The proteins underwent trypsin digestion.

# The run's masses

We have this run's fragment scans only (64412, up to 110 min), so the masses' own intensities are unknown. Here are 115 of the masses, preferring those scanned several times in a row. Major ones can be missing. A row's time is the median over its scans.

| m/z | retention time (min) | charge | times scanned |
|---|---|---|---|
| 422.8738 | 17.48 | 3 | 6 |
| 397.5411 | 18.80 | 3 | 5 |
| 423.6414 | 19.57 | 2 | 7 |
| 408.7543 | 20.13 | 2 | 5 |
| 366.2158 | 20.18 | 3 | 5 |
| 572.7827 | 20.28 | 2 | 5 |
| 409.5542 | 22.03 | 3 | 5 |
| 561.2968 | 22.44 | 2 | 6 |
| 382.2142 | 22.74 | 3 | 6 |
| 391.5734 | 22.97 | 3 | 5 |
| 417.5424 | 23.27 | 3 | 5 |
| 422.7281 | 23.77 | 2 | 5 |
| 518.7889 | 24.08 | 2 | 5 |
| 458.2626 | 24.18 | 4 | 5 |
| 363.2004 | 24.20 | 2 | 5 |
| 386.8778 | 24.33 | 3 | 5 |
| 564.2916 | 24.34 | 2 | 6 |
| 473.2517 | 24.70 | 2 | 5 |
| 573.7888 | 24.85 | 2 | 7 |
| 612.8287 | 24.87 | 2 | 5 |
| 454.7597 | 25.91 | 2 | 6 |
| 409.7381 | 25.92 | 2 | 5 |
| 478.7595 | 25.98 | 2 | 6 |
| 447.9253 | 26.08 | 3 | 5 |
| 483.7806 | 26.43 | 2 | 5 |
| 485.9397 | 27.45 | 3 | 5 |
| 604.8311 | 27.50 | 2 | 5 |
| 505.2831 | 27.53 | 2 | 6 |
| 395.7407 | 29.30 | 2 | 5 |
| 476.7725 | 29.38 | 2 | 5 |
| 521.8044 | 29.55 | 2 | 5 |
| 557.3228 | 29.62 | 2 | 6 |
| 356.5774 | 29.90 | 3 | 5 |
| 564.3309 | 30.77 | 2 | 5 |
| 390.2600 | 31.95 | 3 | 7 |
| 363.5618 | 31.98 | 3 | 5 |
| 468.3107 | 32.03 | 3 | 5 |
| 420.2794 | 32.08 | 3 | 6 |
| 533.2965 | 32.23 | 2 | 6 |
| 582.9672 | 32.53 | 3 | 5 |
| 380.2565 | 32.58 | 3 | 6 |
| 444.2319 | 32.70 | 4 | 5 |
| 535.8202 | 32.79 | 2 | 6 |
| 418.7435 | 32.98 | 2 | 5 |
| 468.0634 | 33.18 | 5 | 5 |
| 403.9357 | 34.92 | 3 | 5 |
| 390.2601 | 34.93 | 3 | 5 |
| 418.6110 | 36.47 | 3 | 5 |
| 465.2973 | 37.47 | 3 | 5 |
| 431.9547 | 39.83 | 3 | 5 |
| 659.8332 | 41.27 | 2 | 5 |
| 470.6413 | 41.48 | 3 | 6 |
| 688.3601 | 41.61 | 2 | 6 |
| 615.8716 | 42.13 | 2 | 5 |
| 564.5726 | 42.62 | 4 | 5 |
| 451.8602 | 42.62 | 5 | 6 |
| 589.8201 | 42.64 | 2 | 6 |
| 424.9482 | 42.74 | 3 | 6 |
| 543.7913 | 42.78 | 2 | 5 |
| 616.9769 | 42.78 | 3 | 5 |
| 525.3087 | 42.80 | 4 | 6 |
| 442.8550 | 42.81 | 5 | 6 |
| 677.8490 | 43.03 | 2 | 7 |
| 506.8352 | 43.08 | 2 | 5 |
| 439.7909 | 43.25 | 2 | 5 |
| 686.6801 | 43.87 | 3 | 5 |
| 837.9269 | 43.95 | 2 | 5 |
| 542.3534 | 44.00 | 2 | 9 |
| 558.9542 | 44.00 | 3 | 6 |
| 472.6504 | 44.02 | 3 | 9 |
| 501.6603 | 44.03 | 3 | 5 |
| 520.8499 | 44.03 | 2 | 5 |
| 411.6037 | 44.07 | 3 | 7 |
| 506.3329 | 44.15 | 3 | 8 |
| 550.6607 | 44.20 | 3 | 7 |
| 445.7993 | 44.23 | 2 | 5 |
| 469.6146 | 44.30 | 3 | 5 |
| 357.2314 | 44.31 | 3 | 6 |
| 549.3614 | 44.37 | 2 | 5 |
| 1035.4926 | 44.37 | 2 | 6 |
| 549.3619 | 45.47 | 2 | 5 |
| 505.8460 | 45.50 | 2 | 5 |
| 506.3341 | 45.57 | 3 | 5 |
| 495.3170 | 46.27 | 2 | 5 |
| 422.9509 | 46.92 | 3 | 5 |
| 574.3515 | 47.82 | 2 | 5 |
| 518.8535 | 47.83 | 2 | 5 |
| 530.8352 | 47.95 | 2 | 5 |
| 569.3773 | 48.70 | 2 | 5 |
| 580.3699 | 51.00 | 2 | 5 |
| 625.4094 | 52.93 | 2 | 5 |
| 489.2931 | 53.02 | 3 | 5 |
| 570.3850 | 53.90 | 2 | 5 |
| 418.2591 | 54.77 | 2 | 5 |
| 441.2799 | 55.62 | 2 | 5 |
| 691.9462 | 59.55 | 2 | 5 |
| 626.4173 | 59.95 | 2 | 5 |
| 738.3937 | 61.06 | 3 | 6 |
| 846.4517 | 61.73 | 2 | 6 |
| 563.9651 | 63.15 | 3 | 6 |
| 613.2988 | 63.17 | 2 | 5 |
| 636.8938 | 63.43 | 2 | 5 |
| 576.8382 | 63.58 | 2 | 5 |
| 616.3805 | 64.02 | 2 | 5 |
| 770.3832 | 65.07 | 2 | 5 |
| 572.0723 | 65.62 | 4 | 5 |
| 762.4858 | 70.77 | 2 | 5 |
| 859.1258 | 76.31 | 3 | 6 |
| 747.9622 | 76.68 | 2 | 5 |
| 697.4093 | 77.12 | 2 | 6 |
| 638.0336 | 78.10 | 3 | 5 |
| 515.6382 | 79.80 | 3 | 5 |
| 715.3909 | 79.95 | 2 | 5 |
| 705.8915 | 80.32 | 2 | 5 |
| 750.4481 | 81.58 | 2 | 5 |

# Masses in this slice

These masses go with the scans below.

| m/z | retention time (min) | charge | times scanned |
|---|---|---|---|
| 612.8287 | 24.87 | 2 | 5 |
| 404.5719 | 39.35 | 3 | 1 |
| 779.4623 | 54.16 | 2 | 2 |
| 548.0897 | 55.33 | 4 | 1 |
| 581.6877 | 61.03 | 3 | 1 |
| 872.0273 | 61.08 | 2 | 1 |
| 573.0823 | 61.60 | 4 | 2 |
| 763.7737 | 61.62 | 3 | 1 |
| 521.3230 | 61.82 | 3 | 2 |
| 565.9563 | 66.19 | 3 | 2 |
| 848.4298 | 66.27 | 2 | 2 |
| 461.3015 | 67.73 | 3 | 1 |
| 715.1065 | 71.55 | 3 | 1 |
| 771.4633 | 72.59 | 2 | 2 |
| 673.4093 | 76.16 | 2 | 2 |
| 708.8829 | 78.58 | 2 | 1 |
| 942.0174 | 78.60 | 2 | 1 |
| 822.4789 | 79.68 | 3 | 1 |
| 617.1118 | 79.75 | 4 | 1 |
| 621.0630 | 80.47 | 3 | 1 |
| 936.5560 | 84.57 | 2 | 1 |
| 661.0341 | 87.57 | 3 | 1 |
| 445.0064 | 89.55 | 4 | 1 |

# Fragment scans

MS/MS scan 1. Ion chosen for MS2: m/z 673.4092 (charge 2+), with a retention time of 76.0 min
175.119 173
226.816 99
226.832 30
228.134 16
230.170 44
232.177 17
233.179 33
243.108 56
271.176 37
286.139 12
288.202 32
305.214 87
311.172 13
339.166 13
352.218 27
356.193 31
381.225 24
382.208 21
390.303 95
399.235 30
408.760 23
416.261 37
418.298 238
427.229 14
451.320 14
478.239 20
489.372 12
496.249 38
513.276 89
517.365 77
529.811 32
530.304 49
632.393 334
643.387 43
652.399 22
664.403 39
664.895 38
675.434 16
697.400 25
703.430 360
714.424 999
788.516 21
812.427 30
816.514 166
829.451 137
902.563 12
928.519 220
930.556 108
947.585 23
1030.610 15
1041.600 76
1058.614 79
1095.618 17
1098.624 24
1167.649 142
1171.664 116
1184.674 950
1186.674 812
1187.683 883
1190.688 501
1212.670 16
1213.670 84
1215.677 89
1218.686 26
Peak identities: 175.119 = y1 | 288.202 = y2 | 416.261 = y3 | 530.304 = y4 | 643.387 = y5 | 714.424 = y6 | 829.451 = y7 | 928.519 = y8 | 418.298 = b1 | 517.365 = b2 | 632.393 = b3 | 703.430 = b4 | 816.514 = b5 | 930.556 = b6 | 1058.614 = b7 | 271.176 = y2-NH3 | 399.235 = y3-NH3 | 513.276 = y4-NH3 | 697.400 = y6-NH3 | 812.427 = y7-NH3 | 390.303 = a1 | 489.372 = a2 | 675.434 = a4 | 788.516 = a5 | 902.563 = a6 | 664.403 = parent-H2O²⁺ | 664.895 = parent-NH3²⁺ | 228.134 = int(IN) | 243.108 = int(NQ) | 286.139 = int(VDA) | 356.193 = int(INQ) | 427.229 = int(AINQ) | 305.214 = tag ion
Peptide: [TMTpro]-LVDAINQLR
Match confidence: confident, 99%

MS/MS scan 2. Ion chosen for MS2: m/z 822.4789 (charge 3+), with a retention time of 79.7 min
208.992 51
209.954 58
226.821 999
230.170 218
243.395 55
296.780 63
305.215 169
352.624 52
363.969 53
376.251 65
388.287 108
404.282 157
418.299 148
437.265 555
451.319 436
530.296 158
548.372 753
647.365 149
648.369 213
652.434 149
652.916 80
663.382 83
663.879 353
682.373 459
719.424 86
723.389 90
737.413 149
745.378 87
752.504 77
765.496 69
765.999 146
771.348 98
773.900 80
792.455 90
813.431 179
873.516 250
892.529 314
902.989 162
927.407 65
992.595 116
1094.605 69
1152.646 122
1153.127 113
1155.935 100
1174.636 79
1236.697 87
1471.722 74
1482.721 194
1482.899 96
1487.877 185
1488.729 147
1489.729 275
Peak identities: 451.319 = y1 | 548.372 = y2 | 892.529 = y10²⁺ | 404.282 = b1 | 682.373 = b3 | 663.879 = b6²⁺ | 737.413 = b7²⁺ | 902.989 = b10²⁺ | 1236.697 = y8-H2O | 792.455 = int(PK[TMTpro]DF) | 305.215 = tag ion
Peptide: [TMTpro]-VYDPK[TMTpro]DFPAYLPK[TMTpro]
Match confidence: confident, 99%

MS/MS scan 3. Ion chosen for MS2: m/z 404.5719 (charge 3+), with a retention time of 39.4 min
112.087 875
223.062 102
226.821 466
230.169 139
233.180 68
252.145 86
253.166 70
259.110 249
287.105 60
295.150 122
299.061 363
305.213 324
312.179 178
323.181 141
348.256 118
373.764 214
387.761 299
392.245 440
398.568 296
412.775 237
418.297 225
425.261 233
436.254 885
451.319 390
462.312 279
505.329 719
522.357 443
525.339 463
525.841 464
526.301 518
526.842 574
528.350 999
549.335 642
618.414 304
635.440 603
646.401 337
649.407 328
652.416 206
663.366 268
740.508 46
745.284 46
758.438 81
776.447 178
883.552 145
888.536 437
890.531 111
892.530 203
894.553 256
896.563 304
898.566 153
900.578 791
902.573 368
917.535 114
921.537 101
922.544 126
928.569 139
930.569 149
Peak identities: 312.179 = y2 | 425.261 = y3 | 526.301 = y4 | 663.366 = y5 | 776.447 = y6 | 436.254 = b1 | 549.335 = b2 | 295.150 = y2-NH3 | 323.181 = y5-H2O²⁺ | 758.438 = y6-H2O | 398.568 = parent-H2O³⁺ | 112.087 = R-NH3 immonium | 305.213 = tag ion
Peptide: [TMTpro]-MLHTLHR
Match confidence: confident, 98%

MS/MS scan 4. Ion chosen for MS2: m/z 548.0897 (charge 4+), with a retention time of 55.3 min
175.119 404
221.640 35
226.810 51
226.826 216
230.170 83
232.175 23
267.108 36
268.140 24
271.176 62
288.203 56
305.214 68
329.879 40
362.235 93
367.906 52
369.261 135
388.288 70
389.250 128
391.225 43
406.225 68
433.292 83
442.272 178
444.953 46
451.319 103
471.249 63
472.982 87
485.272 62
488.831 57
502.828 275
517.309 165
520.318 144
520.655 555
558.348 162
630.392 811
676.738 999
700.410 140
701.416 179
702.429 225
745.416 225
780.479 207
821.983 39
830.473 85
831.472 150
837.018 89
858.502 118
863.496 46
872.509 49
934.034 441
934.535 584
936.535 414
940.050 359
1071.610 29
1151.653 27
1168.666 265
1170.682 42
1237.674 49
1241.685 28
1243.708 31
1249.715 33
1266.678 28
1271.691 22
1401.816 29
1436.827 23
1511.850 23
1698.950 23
Peak identities: 175.119 = y1 | 288.203 = y2 | 389.250 = y3 | 517.309 = y4 | 630.392 = y5 | 745.416 = y6 | 858.502 = y7 | 1071.610 = y9 | 1168.666 = y10 | 369.261 = b1²⁺ | 433.292 = b2²⁺ | 780.479 = b8²⁺ | 520.655 = b8³⁺ | 837.018 = b9²⁺ | 558.348 = b9³⁺ | 271.176 = y2-NH3 | 502.828 = b3-NH3²⁺ | 305.214 = tag ion
Peptide: [TMTpro]-K[TMTpro]QRPVNLDLQTIR
Match confidence: confident, 99%

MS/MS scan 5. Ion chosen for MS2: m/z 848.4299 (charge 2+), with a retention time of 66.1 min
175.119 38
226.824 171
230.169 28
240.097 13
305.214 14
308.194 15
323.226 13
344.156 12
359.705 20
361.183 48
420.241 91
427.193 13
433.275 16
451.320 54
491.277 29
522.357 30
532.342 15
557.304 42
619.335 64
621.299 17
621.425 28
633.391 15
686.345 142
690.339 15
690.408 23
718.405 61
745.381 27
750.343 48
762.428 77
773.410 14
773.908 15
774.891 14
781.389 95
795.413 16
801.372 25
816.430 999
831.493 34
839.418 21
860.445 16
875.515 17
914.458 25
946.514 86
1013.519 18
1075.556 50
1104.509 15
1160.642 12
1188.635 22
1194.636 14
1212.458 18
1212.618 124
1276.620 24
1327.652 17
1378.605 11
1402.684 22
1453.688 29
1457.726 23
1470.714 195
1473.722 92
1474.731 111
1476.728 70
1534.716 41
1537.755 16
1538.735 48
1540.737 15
Peak identities: 175.119 = y1 | 361.183 = y3 | 621.299 = y5 | 750.343 = y6 | 1276.620 = y11 | 420.241 = b1 | 491.277 = b2 | 619.335 = b3 | 718.405 = b4 | 831.493 = b5 | 946.514 = b6 | 1075.556 = b7 | 1188.635 = b8 | 344.156 = y3-NH3 | 557.304 = y5-CH4SO | 686.345 = y6-CH4SO | 801.372 = y7-CH4SO | 914.458 = y8-CH4SO | 1013.519 = y9-CH4SO | 1212.618 = y11-CH4SO | 690.408 = a4 | 1160.642 = a8 | 816.430 = parent-CH4SO²⁺ | 839.418 = parent-H2O²⁺ | 305.214 = tag ion
Peptide: [TMTpro]-DAQVLDELM[Oxidation]GER
Match confidence: confident, 99%

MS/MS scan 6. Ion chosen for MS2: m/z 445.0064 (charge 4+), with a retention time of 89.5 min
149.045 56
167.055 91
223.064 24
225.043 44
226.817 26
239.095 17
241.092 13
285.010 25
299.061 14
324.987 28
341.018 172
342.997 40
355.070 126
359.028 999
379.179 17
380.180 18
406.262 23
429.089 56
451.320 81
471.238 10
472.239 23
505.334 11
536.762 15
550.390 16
Peak identities: 451.320 = y1 | 550.390 = y2 | 406.262 = b1 | 505.334 = b2
Peptide: [TMTpro]-TVFESMDLVK[TMTpro]
Match confidence: fairly confident, 90%

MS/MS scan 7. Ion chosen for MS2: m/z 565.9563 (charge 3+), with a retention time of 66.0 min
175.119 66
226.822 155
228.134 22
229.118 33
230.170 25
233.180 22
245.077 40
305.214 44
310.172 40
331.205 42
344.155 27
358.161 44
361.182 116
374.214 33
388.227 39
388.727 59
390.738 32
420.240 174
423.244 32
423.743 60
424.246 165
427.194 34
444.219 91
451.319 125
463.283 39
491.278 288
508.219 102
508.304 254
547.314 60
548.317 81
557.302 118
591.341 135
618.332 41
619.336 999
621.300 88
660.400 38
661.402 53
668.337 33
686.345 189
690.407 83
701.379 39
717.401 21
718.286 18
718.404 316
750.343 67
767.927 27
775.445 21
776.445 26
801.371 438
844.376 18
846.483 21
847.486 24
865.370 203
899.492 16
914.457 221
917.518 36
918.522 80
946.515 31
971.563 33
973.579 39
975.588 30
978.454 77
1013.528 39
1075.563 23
The same neutral mass as scan 5, at another charge and at about the same time. The peaks in common include scan 5's b3, b4, b6, b7, y1, y3, y5 and y6.
Peak identities: 175.119 = y1 | 361.182 = y3 | 508.219 = y4 | 621.300 = y5 | 750.343 = y6 | 865.370 = y7 | 978.454 = y8 | 420.240 = b1 | 491.278 = b2 | 619.336 = b3 | 718.404 = b4 | 946.515 = b6 | 1075.563 = b7 | 344.155 = y3-NH3 | 444.219 = y4-CH4SO | 557.302 = y5-CH4SO | 686.345 = y6-CH4SO | 801.371 = y7-CH4SO | 914.457 = y8-CH4SO | 1013.528 = y9-CH4SO | 701.379 = b4-NH3 | 463.283 = a2 | 591.341 = a3 | 690.407 = a4 | 918.522 = a6 | 228.134 = int(QV) | 229.118 = int(LD) | 245.077 = int(DE) | 358.161 = int(LDE) | 305.214 = tag ion
Peptide: [TMTpro]-DAQVLDELM[Oxidation]GER
Match confidence: confident, 99%

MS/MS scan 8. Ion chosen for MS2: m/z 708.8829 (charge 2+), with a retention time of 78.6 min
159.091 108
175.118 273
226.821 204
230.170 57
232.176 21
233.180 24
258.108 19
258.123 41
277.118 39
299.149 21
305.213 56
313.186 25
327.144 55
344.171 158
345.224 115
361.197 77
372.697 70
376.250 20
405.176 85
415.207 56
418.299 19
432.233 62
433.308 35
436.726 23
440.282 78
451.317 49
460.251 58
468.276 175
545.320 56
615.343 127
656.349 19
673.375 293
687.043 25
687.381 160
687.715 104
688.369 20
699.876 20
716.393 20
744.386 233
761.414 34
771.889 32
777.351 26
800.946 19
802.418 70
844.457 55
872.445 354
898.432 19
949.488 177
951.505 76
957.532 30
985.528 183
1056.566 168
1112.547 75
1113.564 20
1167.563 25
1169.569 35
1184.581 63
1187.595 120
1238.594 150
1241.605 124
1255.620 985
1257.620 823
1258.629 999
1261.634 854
Peak identities: 175.118 = y1 | 361.197 = y2 | 432.233 = y3 | 545.320 = y4 | 673.375 = y5 | 802.418 = y6 | 949.488 = y7 | 468.276 = b1 | 615.343 = b2 | 744.386 = b3 | 872.445 = b4 | 985.528 = b5 | 1056.566 = b6 | 344.171 = y2-NH3 | 415.207 = y3-NH3 | 656.349 = y5-NH3 | 440.282 = a1 | 716.393 = a3 | 957.532 = a5 | 699.876 = parent-H2O²⁺ | 313.186 = int(QLA) | 405.176 = int(FEQ) | 159.091 = W immonium | 305.213 = tag ion
Peptide: [TMTpro]-YFEQLAWR
Match confidence: confident, 99%

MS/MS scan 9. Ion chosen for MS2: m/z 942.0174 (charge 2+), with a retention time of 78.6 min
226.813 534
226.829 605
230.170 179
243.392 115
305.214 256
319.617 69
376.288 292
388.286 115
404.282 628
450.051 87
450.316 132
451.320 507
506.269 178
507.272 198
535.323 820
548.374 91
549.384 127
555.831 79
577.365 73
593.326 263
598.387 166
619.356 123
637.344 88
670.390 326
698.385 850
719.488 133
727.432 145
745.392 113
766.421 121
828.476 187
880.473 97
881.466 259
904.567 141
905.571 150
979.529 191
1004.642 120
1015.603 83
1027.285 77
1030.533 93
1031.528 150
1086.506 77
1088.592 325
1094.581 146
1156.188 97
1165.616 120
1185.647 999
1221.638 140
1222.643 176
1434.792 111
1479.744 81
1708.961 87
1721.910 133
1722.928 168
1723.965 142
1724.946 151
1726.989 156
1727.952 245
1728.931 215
Peak identities: 451.320 = y1 | 598.387 = y2 | 727.432 = y3 | 828.476 = y4 | 1088.592 = y6 | 1185.647 = y7 | 593.326 = y7²⁺ | 1479.744 = y9 | 404.282 = b1 | 535.323 = b2 | 698.385 = b3 | 376.288 = a1 | 670.390 = a3 | 305.214 = tag ion
Peptide: [TMTpro]-VMYPPYTEFK[TMTpro]
Match confidence: confident, 99%

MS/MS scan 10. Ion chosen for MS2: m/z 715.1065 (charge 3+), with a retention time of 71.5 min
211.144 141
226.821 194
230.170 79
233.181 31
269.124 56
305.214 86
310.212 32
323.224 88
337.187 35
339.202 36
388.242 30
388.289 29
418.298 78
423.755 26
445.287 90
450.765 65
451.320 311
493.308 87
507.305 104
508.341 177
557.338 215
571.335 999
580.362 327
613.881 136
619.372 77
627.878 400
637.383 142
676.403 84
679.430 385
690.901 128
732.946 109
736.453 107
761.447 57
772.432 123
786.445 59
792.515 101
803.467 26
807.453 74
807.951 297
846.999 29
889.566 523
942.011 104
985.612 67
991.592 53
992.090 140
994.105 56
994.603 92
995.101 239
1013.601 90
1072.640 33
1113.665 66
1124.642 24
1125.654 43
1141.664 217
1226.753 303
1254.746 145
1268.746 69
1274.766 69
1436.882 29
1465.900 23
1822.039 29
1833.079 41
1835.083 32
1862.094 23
Peak identities: 451.320 = y1 | 580.362 = y2 | 679.430 = y3 | 792.515 = y4 | 889.566 = y5 | 445.287 = y5²⁺ | 803.467 = b5 | 450.765 = b6²⁺ | 1013.601 = b7 | 507.305 = b7²⁺ | 1141.664 = b8 | 571.335 = b8²⁺ | 1254.746 = b9 | 627.878 = b9²⁺ | 676.403 = b10²⁺ | 732.946 = b11²⁺ | 846.999 = b13²⁺ | 613.881 = y8-NH3²⁺ | 786.445 = b5-NH3 | 1124.642 = b8-NH3 | 985.612 = a7 | 1113.665 = a8 | 1226.753 = a9 | 211.144 = int(PI) | 310.212 = int(PIV) | 339.202 = int(PIQ) | 305.214 = tag ion
Peptide: [TMTpro]-SRPSAPIQIPIVEK[TMTpro]
Match confidence: confident, 99%

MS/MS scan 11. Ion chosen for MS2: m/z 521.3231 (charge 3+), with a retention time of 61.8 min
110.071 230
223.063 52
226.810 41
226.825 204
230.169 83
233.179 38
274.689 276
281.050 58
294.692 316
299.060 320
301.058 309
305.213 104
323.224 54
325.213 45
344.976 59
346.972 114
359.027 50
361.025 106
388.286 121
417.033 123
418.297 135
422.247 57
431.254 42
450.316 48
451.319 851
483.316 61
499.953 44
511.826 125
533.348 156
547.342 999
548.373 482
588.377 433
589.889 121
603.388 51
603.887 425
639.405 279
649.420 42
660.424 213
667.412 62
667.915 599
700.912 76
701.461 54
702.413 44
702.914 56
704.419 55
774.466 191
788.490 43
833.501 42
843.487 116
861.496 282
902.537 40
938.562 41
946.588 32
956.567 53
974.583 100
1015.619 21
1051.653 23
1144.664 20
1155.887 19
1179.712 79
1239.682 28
Peak identities: 451.319 = y1 | 588.377 = y2 | 294.692 = y2²⁺ | 701.461 = y3 | 788.490 = y4 | 902.537 = y5 | 1015.619 = y6 | 1144.664 = y7 | 418.297 = b1 | 547.342 = b2 | 660.424 = b3 | 774.466 = b4 | 861.496 = b5 | 974.583 = b6 | 843.487 = b5-H2O | 956.567 = b6-H2O | 833.501 = a5 | 946.588 = a6 | 110.071 = H immonium | 305.213 = tag ion
Peptide: [TMTpro]-LELNSLHK[TMTpro]
Match confidence: confident, 99%

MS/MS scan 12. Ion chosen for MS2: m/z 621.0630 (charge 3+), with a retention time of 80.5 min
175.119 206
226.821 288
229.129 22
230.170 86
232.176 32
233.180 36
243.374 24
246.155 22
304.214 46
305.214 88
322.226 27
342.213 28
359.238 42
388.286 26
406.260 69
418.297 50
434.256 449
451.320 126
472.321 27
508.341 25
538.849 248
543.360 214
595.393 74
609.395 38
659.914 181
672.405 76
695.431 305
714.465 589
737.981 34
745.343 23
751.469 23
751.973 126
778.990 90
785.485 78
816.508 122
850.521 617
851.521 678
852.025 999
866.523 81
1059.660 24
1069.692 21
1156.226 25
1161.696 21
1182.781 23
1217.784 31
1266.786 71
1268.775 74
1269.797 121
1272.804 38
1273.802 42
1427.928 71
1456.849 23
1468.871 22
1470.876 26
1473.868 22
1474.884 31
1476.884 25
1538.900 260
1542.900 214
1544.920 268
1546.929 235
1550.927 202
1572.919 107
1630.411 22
Peak identities: 175.119 = y1 | 246.155 = y2 | 359.238 = y3 | 472.321 = y4 | 543.360 = y5 | 672.405 = y6 | 785.485 = y7 | 1217.784 = y8 | 609.395 = y8²⁺ | 1427.928 = y10 | 714.465 = y10²⁺ | 434.256 = b1 | 538.849 = b4²⁺ | 595.393 = b5²⁺ | 659.914 = b6²⁺ | 695.431 = b7²⁺ | 751.973 = b8²⁺ | 229.129 = y2-NH3 | 342.213 = y3-NH3 | 1059.660 = b4-NH3 | 406.260 = a1 | 305.214 = tag ion
Peptide: [TMTpro]-EPLK[TMTpro]LEAILAR
Match confidence: confident, 99%

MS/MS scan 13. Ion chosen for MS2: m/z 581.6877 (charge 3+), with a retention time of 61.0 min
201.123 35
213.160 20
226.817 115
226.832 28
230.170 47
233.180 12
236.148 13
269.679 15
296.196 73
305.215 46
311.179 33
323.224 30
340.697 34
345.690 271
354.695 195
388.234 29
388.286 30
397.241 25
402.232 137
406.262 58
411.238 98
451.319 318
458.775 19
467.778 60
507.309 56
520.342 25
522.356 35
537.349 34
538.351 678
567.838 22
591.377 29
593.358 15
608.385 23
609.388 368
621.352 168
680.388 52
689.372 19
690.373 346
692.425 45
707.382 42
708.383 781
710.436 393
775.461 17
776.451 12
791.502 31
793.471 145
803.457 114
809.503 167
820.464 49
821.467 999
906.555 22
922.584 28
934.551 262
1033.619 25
Peak identities: 451.319 = y1 | 538.351 = y2 | 269.679 = y2²⁺ | 609.388 = y3 | 710.436 = y4 | 809.503 = y5 | 922.584 = y6 | 406.262 = b1 | 507.309 = b2 | 621.352 = b3 | 708.383 = b4 | 821.467 = b5 | 934.551 = b6 | 1033.619 = b7 | 520.342 = y2-H2O | 591.377 = y3-H2O | 296.196 = y3-H2O²⁺ | 692.425 = y4-H2O | 690.373 = b4-H2O | 803.457 = b5-H2O | 593.358 = a3 | 680.388 = a4 | 793.471 = a5 | 906.555 = a6 | 201.123 = int(SL) | 213.160 = int(IV) | 305.215 = tag ion
Peptide: [TMTpro]-TTNSLIVTASK[TMTpro]
Match confidence: confident, 99%

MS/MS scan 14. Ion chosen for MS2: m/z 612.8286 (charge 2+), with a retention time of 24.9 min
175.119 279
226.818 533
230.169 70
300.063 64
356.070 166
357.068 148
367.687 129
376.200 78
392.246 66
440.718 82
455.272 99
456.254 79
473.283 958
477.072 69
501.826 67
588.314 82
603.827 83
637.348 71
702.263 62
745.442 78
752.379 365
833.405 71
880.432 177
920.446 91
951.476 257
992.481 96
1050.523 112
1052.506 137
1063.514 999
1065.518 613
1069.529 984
Peak identities: 175.119 = y1 | 473.283 = y4 | 588.314 = y5 | 833.405 = y8 | 392.246 = b1 | 637.348 = b4 | 752.379 = b5 | 880.432 = b6 | 951.476 = b7 | 1050.523 = b8 | 455.272 = y4-H2O | 456.254 = y4-NH3 | 603.827 = parent-H2O²⁺
Peptide: [TMTpro]-SGSTDQAVR
Match confidence: confident, 99%

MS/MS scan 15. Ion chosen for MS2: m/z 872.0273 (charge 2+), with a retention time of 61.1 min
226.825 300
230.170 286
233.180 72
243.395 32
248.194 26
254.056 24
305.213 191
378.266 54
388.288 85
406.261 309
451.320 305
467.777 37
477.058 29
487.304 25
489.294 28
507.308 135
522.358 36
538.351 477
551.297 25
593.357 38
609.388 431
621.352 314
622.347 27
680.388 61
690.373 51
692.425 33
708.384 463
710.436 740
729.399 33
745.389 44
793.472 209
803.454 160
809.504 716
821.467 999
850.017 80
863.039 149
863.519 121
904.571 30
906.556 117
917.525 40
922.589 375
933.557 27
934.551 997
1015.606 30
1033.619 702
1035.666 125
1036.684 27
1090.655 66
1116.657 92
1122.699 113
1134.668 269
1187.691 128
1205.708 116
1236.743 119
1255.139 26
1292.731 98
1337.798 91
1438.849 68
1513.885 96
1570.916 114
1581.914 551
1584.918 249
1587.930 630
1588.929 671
The same neutral mass as scan 13, in a different charge state and at about the same time. The peaks in common include scan 13's b6, b7, y1, y2, y3, y4, y5 and y6.
Peak identities: 451.320 = y1 | 538.351 = y2 | 609.388 = y3 | 710.436 = y4 | 809.504 = y5 | 922.589 = y6 | 1035.666 = y7 | 1122.699 = y8 | 1236.743 = y9 | 1337.798 = y10 | 406.261 = b1 | 507.308 = b2 | 621.352 = b3 | 708.384 = b4 | 821.467 = b5 | 934.551 = b6 | 1033.619 = b7 | 1134.668 = b8 | 1205.708 = b9 | 1292.731 = b10 | 692.425 = y4-H2O | 904.571 = y6-H2O | 489.294 = b2-H2O | 690.373 = b4-H2O | 803.454 = b5-H2O | 917.525 = b6-NH3 | 1015.606 = b7-H2O | 1116.657 = b8-H2O | 1187.691 = b9-H2O | 378.266 = a1 | 593.357 = a3 | 680.388 = a4 | 793.472 = a5 | 906.556 = a6 | 863.519 = parent-NH3²⁺ | 305.213 = tag ion
Peptide: [TMTpro]-TTNSLIVTASK[TMTpro]
Match confidence: confident, 99%

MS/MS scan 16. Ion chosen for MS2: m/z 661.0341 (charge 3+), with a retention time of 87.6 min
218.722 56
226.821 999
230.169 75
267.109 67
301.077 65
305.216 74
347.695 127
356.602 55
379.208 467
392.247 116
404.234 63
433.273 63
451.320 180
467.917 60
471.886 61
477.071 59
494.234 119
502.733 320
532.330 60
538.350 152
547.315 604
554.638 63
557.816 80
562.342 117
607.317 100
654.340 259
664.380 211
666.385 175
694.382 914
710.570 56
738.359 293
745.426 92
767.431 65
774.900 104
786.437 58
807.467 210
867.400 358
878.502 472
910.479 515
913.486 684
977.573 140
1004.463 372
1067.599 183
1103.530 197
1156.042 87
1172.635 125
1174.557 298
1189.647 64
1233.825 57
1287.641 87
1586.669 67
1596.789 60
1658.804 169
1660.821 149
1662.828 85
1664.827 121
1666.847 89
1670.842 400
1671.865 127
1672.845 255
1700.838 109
Peak identities: 451.320 = y1 | 538.350 = y2 | 786.437 = y4 | 1067.599 = y7 | 664.380 = y9²⁺ | 392.247 = b1 | 654.340 = b3 | 767.431 = b4 | 305.216 = tag ion
Peptide: [TMTpro]-SFDLFPALPESK[TMTpro] with a sodium ion in place of a proton (+21.982 Da); the site is not settled
Match confidence: tentative, 40%
Next best: none of these (tentative, 60%)

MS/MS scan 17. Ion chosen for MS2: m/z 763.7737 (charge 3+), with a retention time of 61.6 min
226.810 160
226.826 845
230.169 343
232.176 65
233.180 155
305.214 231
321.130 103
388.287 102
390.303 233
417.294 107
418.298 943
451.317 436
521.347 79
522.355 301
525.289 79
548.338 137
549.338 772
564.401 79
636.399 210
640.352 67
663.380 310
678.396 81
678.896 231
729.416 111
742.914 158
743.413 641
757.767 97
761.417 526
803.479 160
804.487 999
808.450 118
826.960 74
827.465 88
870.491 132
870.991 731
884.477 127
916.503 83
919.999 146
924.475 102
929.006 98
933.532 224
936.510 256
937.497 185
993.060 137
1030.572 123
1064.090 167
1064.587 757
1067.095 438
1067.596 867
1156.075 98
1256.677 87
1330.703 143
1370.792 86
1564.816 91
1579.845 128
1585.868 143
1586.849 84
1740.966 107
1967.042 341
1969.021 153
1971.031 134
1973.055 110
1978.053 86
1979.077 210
Peak identities: 451.317 = y1 | 522.355 = y2 | 636.399 = y3 | 804.487 = y5 | 933.532 = y6 | 1740.966 = y10 | 870.991 = y10²⁺ | 936.510 = y11²⁺ | 418.298 = b1 | 549.338 = b2 | 761.417 = b4 | 924.475 = b5 | 678.896 = b6²⁺ | 743.413 = b7²⁺ | 827.465 = b9²⁺ | 884.477 = b10²⁺ | 919.999 = b11²⁺ | 916.503 = y6-NH3 | 390.303 = a1 | 521.347 = a2 | 757.767 = parent-H2O³⁺ | 808.450 = int(PDYK[TMTpro]) | 937.497 = int(PDYK[TMTpro]E) | 305.214 = tag ion
Peptide: [TMTpro]-LMPDYK[TMTpro]EPANAK[TMTpro]
Match confidence: confident, 99%

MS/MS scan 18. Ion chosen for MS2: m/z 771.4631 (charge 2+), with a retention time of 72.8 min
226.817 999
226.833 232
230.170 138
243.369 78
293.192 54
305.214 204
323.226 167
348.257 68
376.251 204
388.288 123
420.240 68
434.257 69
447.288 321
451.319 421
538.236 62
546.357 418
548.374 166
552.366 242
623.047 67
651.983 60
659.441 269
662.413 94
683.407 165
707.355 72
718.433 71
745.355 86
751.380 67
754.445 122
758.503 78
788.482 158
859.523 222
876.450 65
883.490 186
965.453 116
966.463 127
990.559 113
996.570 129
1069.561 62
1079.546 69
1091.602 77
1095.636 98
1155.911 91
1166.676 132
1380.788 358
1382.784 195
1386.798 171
Peak identities: 451.319 = y1 | 552.366 = y2 | 683.407 = y3 | 754.445 = y4 | 883.490 = y5 | 996.570 = y6 | 1095.636 = y7 | 1166.676 = y8 | 376.251 = b1 | 447.288 = b2 | 546.357 = b3 | 659.441 = b4 | 788.482 = b5 | 859.523 = b6 | 990.559 = b7 | 1091.602 = b8 | 348.257 = a1 | 305.214 = tag ion
Peptide: [TMTpro]-AAVIEAMTK[TMTpro]
Match confidence: confident, 99%

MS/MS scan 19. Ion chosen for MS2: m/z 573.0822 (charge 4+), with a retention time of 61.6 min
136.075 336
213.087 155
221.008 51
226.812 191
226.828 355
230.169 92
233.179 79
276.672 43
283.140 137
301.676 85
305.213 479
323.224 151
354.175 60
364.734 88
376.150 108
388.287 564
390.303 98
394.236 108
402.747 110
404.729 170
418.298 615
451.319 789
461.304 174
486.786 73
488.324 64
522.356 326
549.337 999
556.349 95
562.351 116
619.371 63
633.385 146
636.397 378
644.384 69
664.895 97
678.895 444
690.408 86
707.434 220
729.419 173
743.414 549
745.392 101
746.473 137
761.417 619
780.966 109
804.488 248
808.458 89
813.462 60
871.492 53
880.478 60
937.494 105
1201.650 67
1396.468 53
Same neutral mass as scan 17, in a different charge state and at about the same time. Shared peaks include that scan's b2, b4, b6²⁺, b7²⁺, y1, y2, y3 and y5.
Peak identities: 451.319 = y1 | 522.356 = y2 | 636.397 = y3 | 707.434 = y4 | 804.488 = y5 | 402.747 = y5²⁺ | 418.298 = b1 | 549.337 = b2 | 761.417 = b4 | 678.895 = b6²⁺ | 743.414 = b7²⁺ | 619.371 = y3-NH3 | 690.408 = y4-NH3 | 394.236 = y5-NH3²⁺ | 813.462 = y9-H2O²⁺ | 390.303 = a1 | 213.087 = int(PD) | 283.140 = int(PAN) | 354.175 = int(PANA) | 376.150 = int(PDY) | 562.351 = int(K[TMTpro]E) | 937.494 = int(PDYK[TMTpro]E) | 136.075 = Y immonium | 305.213 = tag ion
Peptide: [TMTpro]-LMPDYK[TMTpro]EPANAK[TMTpro]
Match confidence: confident, 99%

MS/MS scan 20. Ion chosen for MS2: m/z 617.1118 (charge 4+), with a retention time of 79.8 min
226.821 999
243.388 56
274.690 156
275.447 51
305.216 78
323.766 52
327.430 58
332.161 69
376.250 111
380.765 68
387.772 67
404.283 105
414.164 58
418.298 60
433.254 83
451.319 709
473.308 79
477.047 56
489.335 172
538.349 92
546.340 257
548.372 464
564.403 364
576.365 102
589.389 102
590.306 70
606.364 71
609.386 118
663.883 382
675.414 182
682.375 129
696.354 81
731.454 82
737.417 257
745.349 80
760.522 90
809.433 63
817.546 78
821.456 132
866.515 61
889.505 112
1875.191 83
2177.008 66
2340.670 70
Same neutral mass as scan 2, at another charge and at about the same time. The peaks in common include scan 2's b1, b3, b6²⁺, b7²⁺, y1 and y2.
Peak identities: 451.319 = y1 | 548.372 = y2 | 274.690 = y2²⁺ | 404.283 = b1 | 682.375 = b3 | 606.364 = b5²⁺ | 663.883 = b6²⁺ | 737.417 = b7²⁺ | 821.456 = b9²⁺ | 332.161 = int(PAY) | 889.505 = int(PK[TMTpro]DFP) | 305.216 = tag ion
Peptide: [TMTpro]-VYDPK[TMTpro]DFPAYLPK[TMTpro]
Match confidence: confident, 99%

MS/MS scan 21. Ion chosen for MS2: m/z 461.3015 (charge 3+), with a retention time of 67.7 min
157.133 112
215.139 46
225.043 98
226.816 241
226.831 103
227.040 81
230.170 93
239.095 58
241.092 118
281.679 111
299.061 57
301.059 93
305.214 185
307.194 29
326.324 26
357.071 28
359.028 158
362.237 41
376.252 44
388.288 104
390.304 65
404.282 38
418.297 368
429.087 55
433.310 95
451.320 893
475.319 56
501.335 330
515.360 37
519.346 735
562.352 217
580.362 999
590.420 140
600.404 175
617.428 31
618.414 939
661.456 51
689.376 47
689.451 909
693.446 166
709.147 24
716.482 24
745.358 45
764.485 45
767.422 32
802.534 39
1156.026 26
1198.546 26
Peak identities: 451.320 = y1 | 580.362 = y2 | 693.446 = y3 | 764.485 = y4 | 418.297 = b1 | 519.346 = b2 | 618.414 = b3 | 689.451 = b4 | 802.534 = b5 | 433.310 = y1-H2O | 562.352 = y2-H2O | 281.679 = y2-H2O²⁺ | 501.335 = b2-H2O | 600.404 = b3-H2O | 390.304 = a1 | 590.420 = a3 | 661.456 = a4 | 305.214 = tag ion
Peptide: [TMTpro]-ITVAIEK[TMTpro]
Match confidence: fairly confident, 95%

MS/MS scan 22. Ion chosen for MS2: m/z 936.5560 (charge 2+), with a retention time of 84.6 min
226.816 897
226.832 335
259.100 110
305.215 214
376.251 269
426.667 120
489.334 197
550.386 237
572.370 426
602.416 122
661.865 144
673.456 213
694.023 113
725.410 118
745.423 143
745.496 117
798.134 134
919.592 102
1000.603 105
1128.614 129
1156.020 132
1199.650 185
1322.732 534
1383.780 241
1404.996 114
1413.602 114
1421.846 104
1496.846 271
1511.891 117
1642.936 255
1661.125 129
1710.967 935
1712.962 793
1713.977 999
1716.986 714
Peak identities: 550.386 = y2 | 1128.614 = y8 | 1199.650 = y9 | 1383.780 = y11 | 1496.846 = y12 | 376.251 = b1 | 489.334 = b2 | 602.416 = b3 | 673.456 = b4 | 1322.732 = b11 | 305.215 = tag ion
Peptide: [TMTpro]-AILAAAGIAEDVK[TMTpro] with a sodium ion in place of a proton (+21.982 Da); the site is not settled
Match confidence: fairly confident, 90%

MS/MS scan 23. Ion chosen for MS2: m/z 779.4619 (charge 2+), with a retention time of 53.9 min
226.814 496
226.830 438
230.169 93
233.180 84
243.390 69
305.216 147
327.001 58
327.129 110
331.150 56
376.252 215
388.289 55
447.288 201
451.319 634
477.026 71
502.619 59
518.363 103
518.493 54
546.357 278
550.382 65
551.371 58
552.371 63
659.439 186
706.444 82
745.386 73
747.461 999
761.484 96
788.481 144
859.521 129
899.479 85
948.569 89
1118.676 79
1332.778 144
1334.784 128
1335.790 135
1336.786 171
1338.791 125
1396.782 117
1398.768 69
Compared with scan 18, the neutral mass is about 16.00 Da heavier. Shared peaks include scan 18's b1, b2, b3, b4, b5, b6, y1 and y2. Shifted by that mass: that scan's y5 to 899.479.
Peak identities: 451.319 = y1 | 552.371 = y2 | 899.479 = y5 | 376.252 = b1 | 447.288 = b2 | 546.357 = b3 | 659.439 = b4 | 788.481 = b5 | 859.521 = b6 | 706.444 = y4-CH4SO | 948.569 = y6-CH4SO | 1118.676 = y8-CH4SO | 518.363 = a3 | 747.461 = parent-CH4SO²⁺ | 305.216 = tag ion
Peptide: [TMTpro]-AAVIEAM[Oxidation]TK[TMTpro]
Match confidence: confident, 99%

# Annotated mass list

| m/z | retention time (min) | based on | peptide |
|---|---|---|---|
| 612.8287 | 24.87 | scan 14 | [TMTpro]-SGSTDQAVR |
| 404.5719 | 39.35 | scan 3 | [TMTpro]-MLHTLHR |
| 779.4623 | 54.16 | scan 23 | [TMTpro]-AAVIEAM[Oxidation]TK[TMTpro] |
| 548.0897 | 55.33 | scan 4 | [TMTpro]-K[TMTpro]QRPVNLDLQTIR |
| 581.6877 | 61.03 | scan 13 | [TMTpro]-TTNSLIVTASK[TMTpro] |
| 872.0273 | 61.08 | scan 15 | [TMTpro]-TTNSLIVTASK[TMTpro] |
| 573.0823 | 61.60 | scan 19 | [TMTpro]-LMPDYK[TMTpro]EPANAK[TMTpro] |
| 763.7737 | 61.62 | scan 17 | [TMTpro]-LMPDYK[TMTpro]EPANAK[TMTpro] |
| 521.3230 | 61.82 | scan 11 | [TMTpro]-LELNSLHK[TMTpro] |
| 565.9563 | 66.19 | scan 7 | [TMTpro]-DAQVLDELM[Oxidation]GER |
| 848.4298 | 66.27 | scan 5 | [TMTpro]-DAQVLDELM[Oxidation]GER |
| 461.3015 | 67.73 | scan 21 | [TMTpro]-ITVAIEK[TMTpro] |
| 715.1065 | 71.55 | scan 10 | [TMTpro]-SRPSAPIQIPIVEK[TMTpro] |
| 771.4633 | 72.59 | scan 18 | [TMTpro]-AAVIEAMTK[TMTpro] |
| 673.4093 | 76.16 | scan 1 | [TMTpro]-LVDAINQLR |
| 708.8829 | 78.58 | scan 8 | [TMTpro]-YFEQLAWR |
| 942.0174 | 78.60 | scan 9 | [TMTpro]-VMYPPYTEFK[TMTpro] |
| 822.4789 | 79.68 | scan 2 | [TMTpro]-VYDPK[TMTpro]DFPAYLPK[TMTpro] |
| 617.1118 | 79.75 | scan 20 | [TMTpro]-VYDPK[TMTpro]DFPAYLPK[TMTpro] |
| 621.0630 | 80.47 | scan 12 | [TMTpro]-EPLK[TMTpro]LEAILAR |
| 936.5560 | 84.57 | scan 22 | [TMTpro]-AILAAAGIAEDVK[TMTpro] + a sodium ion in place of a proton (+21.982 Da) (site open) |
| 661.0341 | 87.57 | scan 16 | [TMTpro]-SFDLFPALPESK[TMTpro] + a sodium ion in place of a proton (+21.982 Da) (site open) (only a guess) |
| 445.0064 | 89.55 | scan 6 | [TMTpro]-TVFESMDLVK[TMTpro] |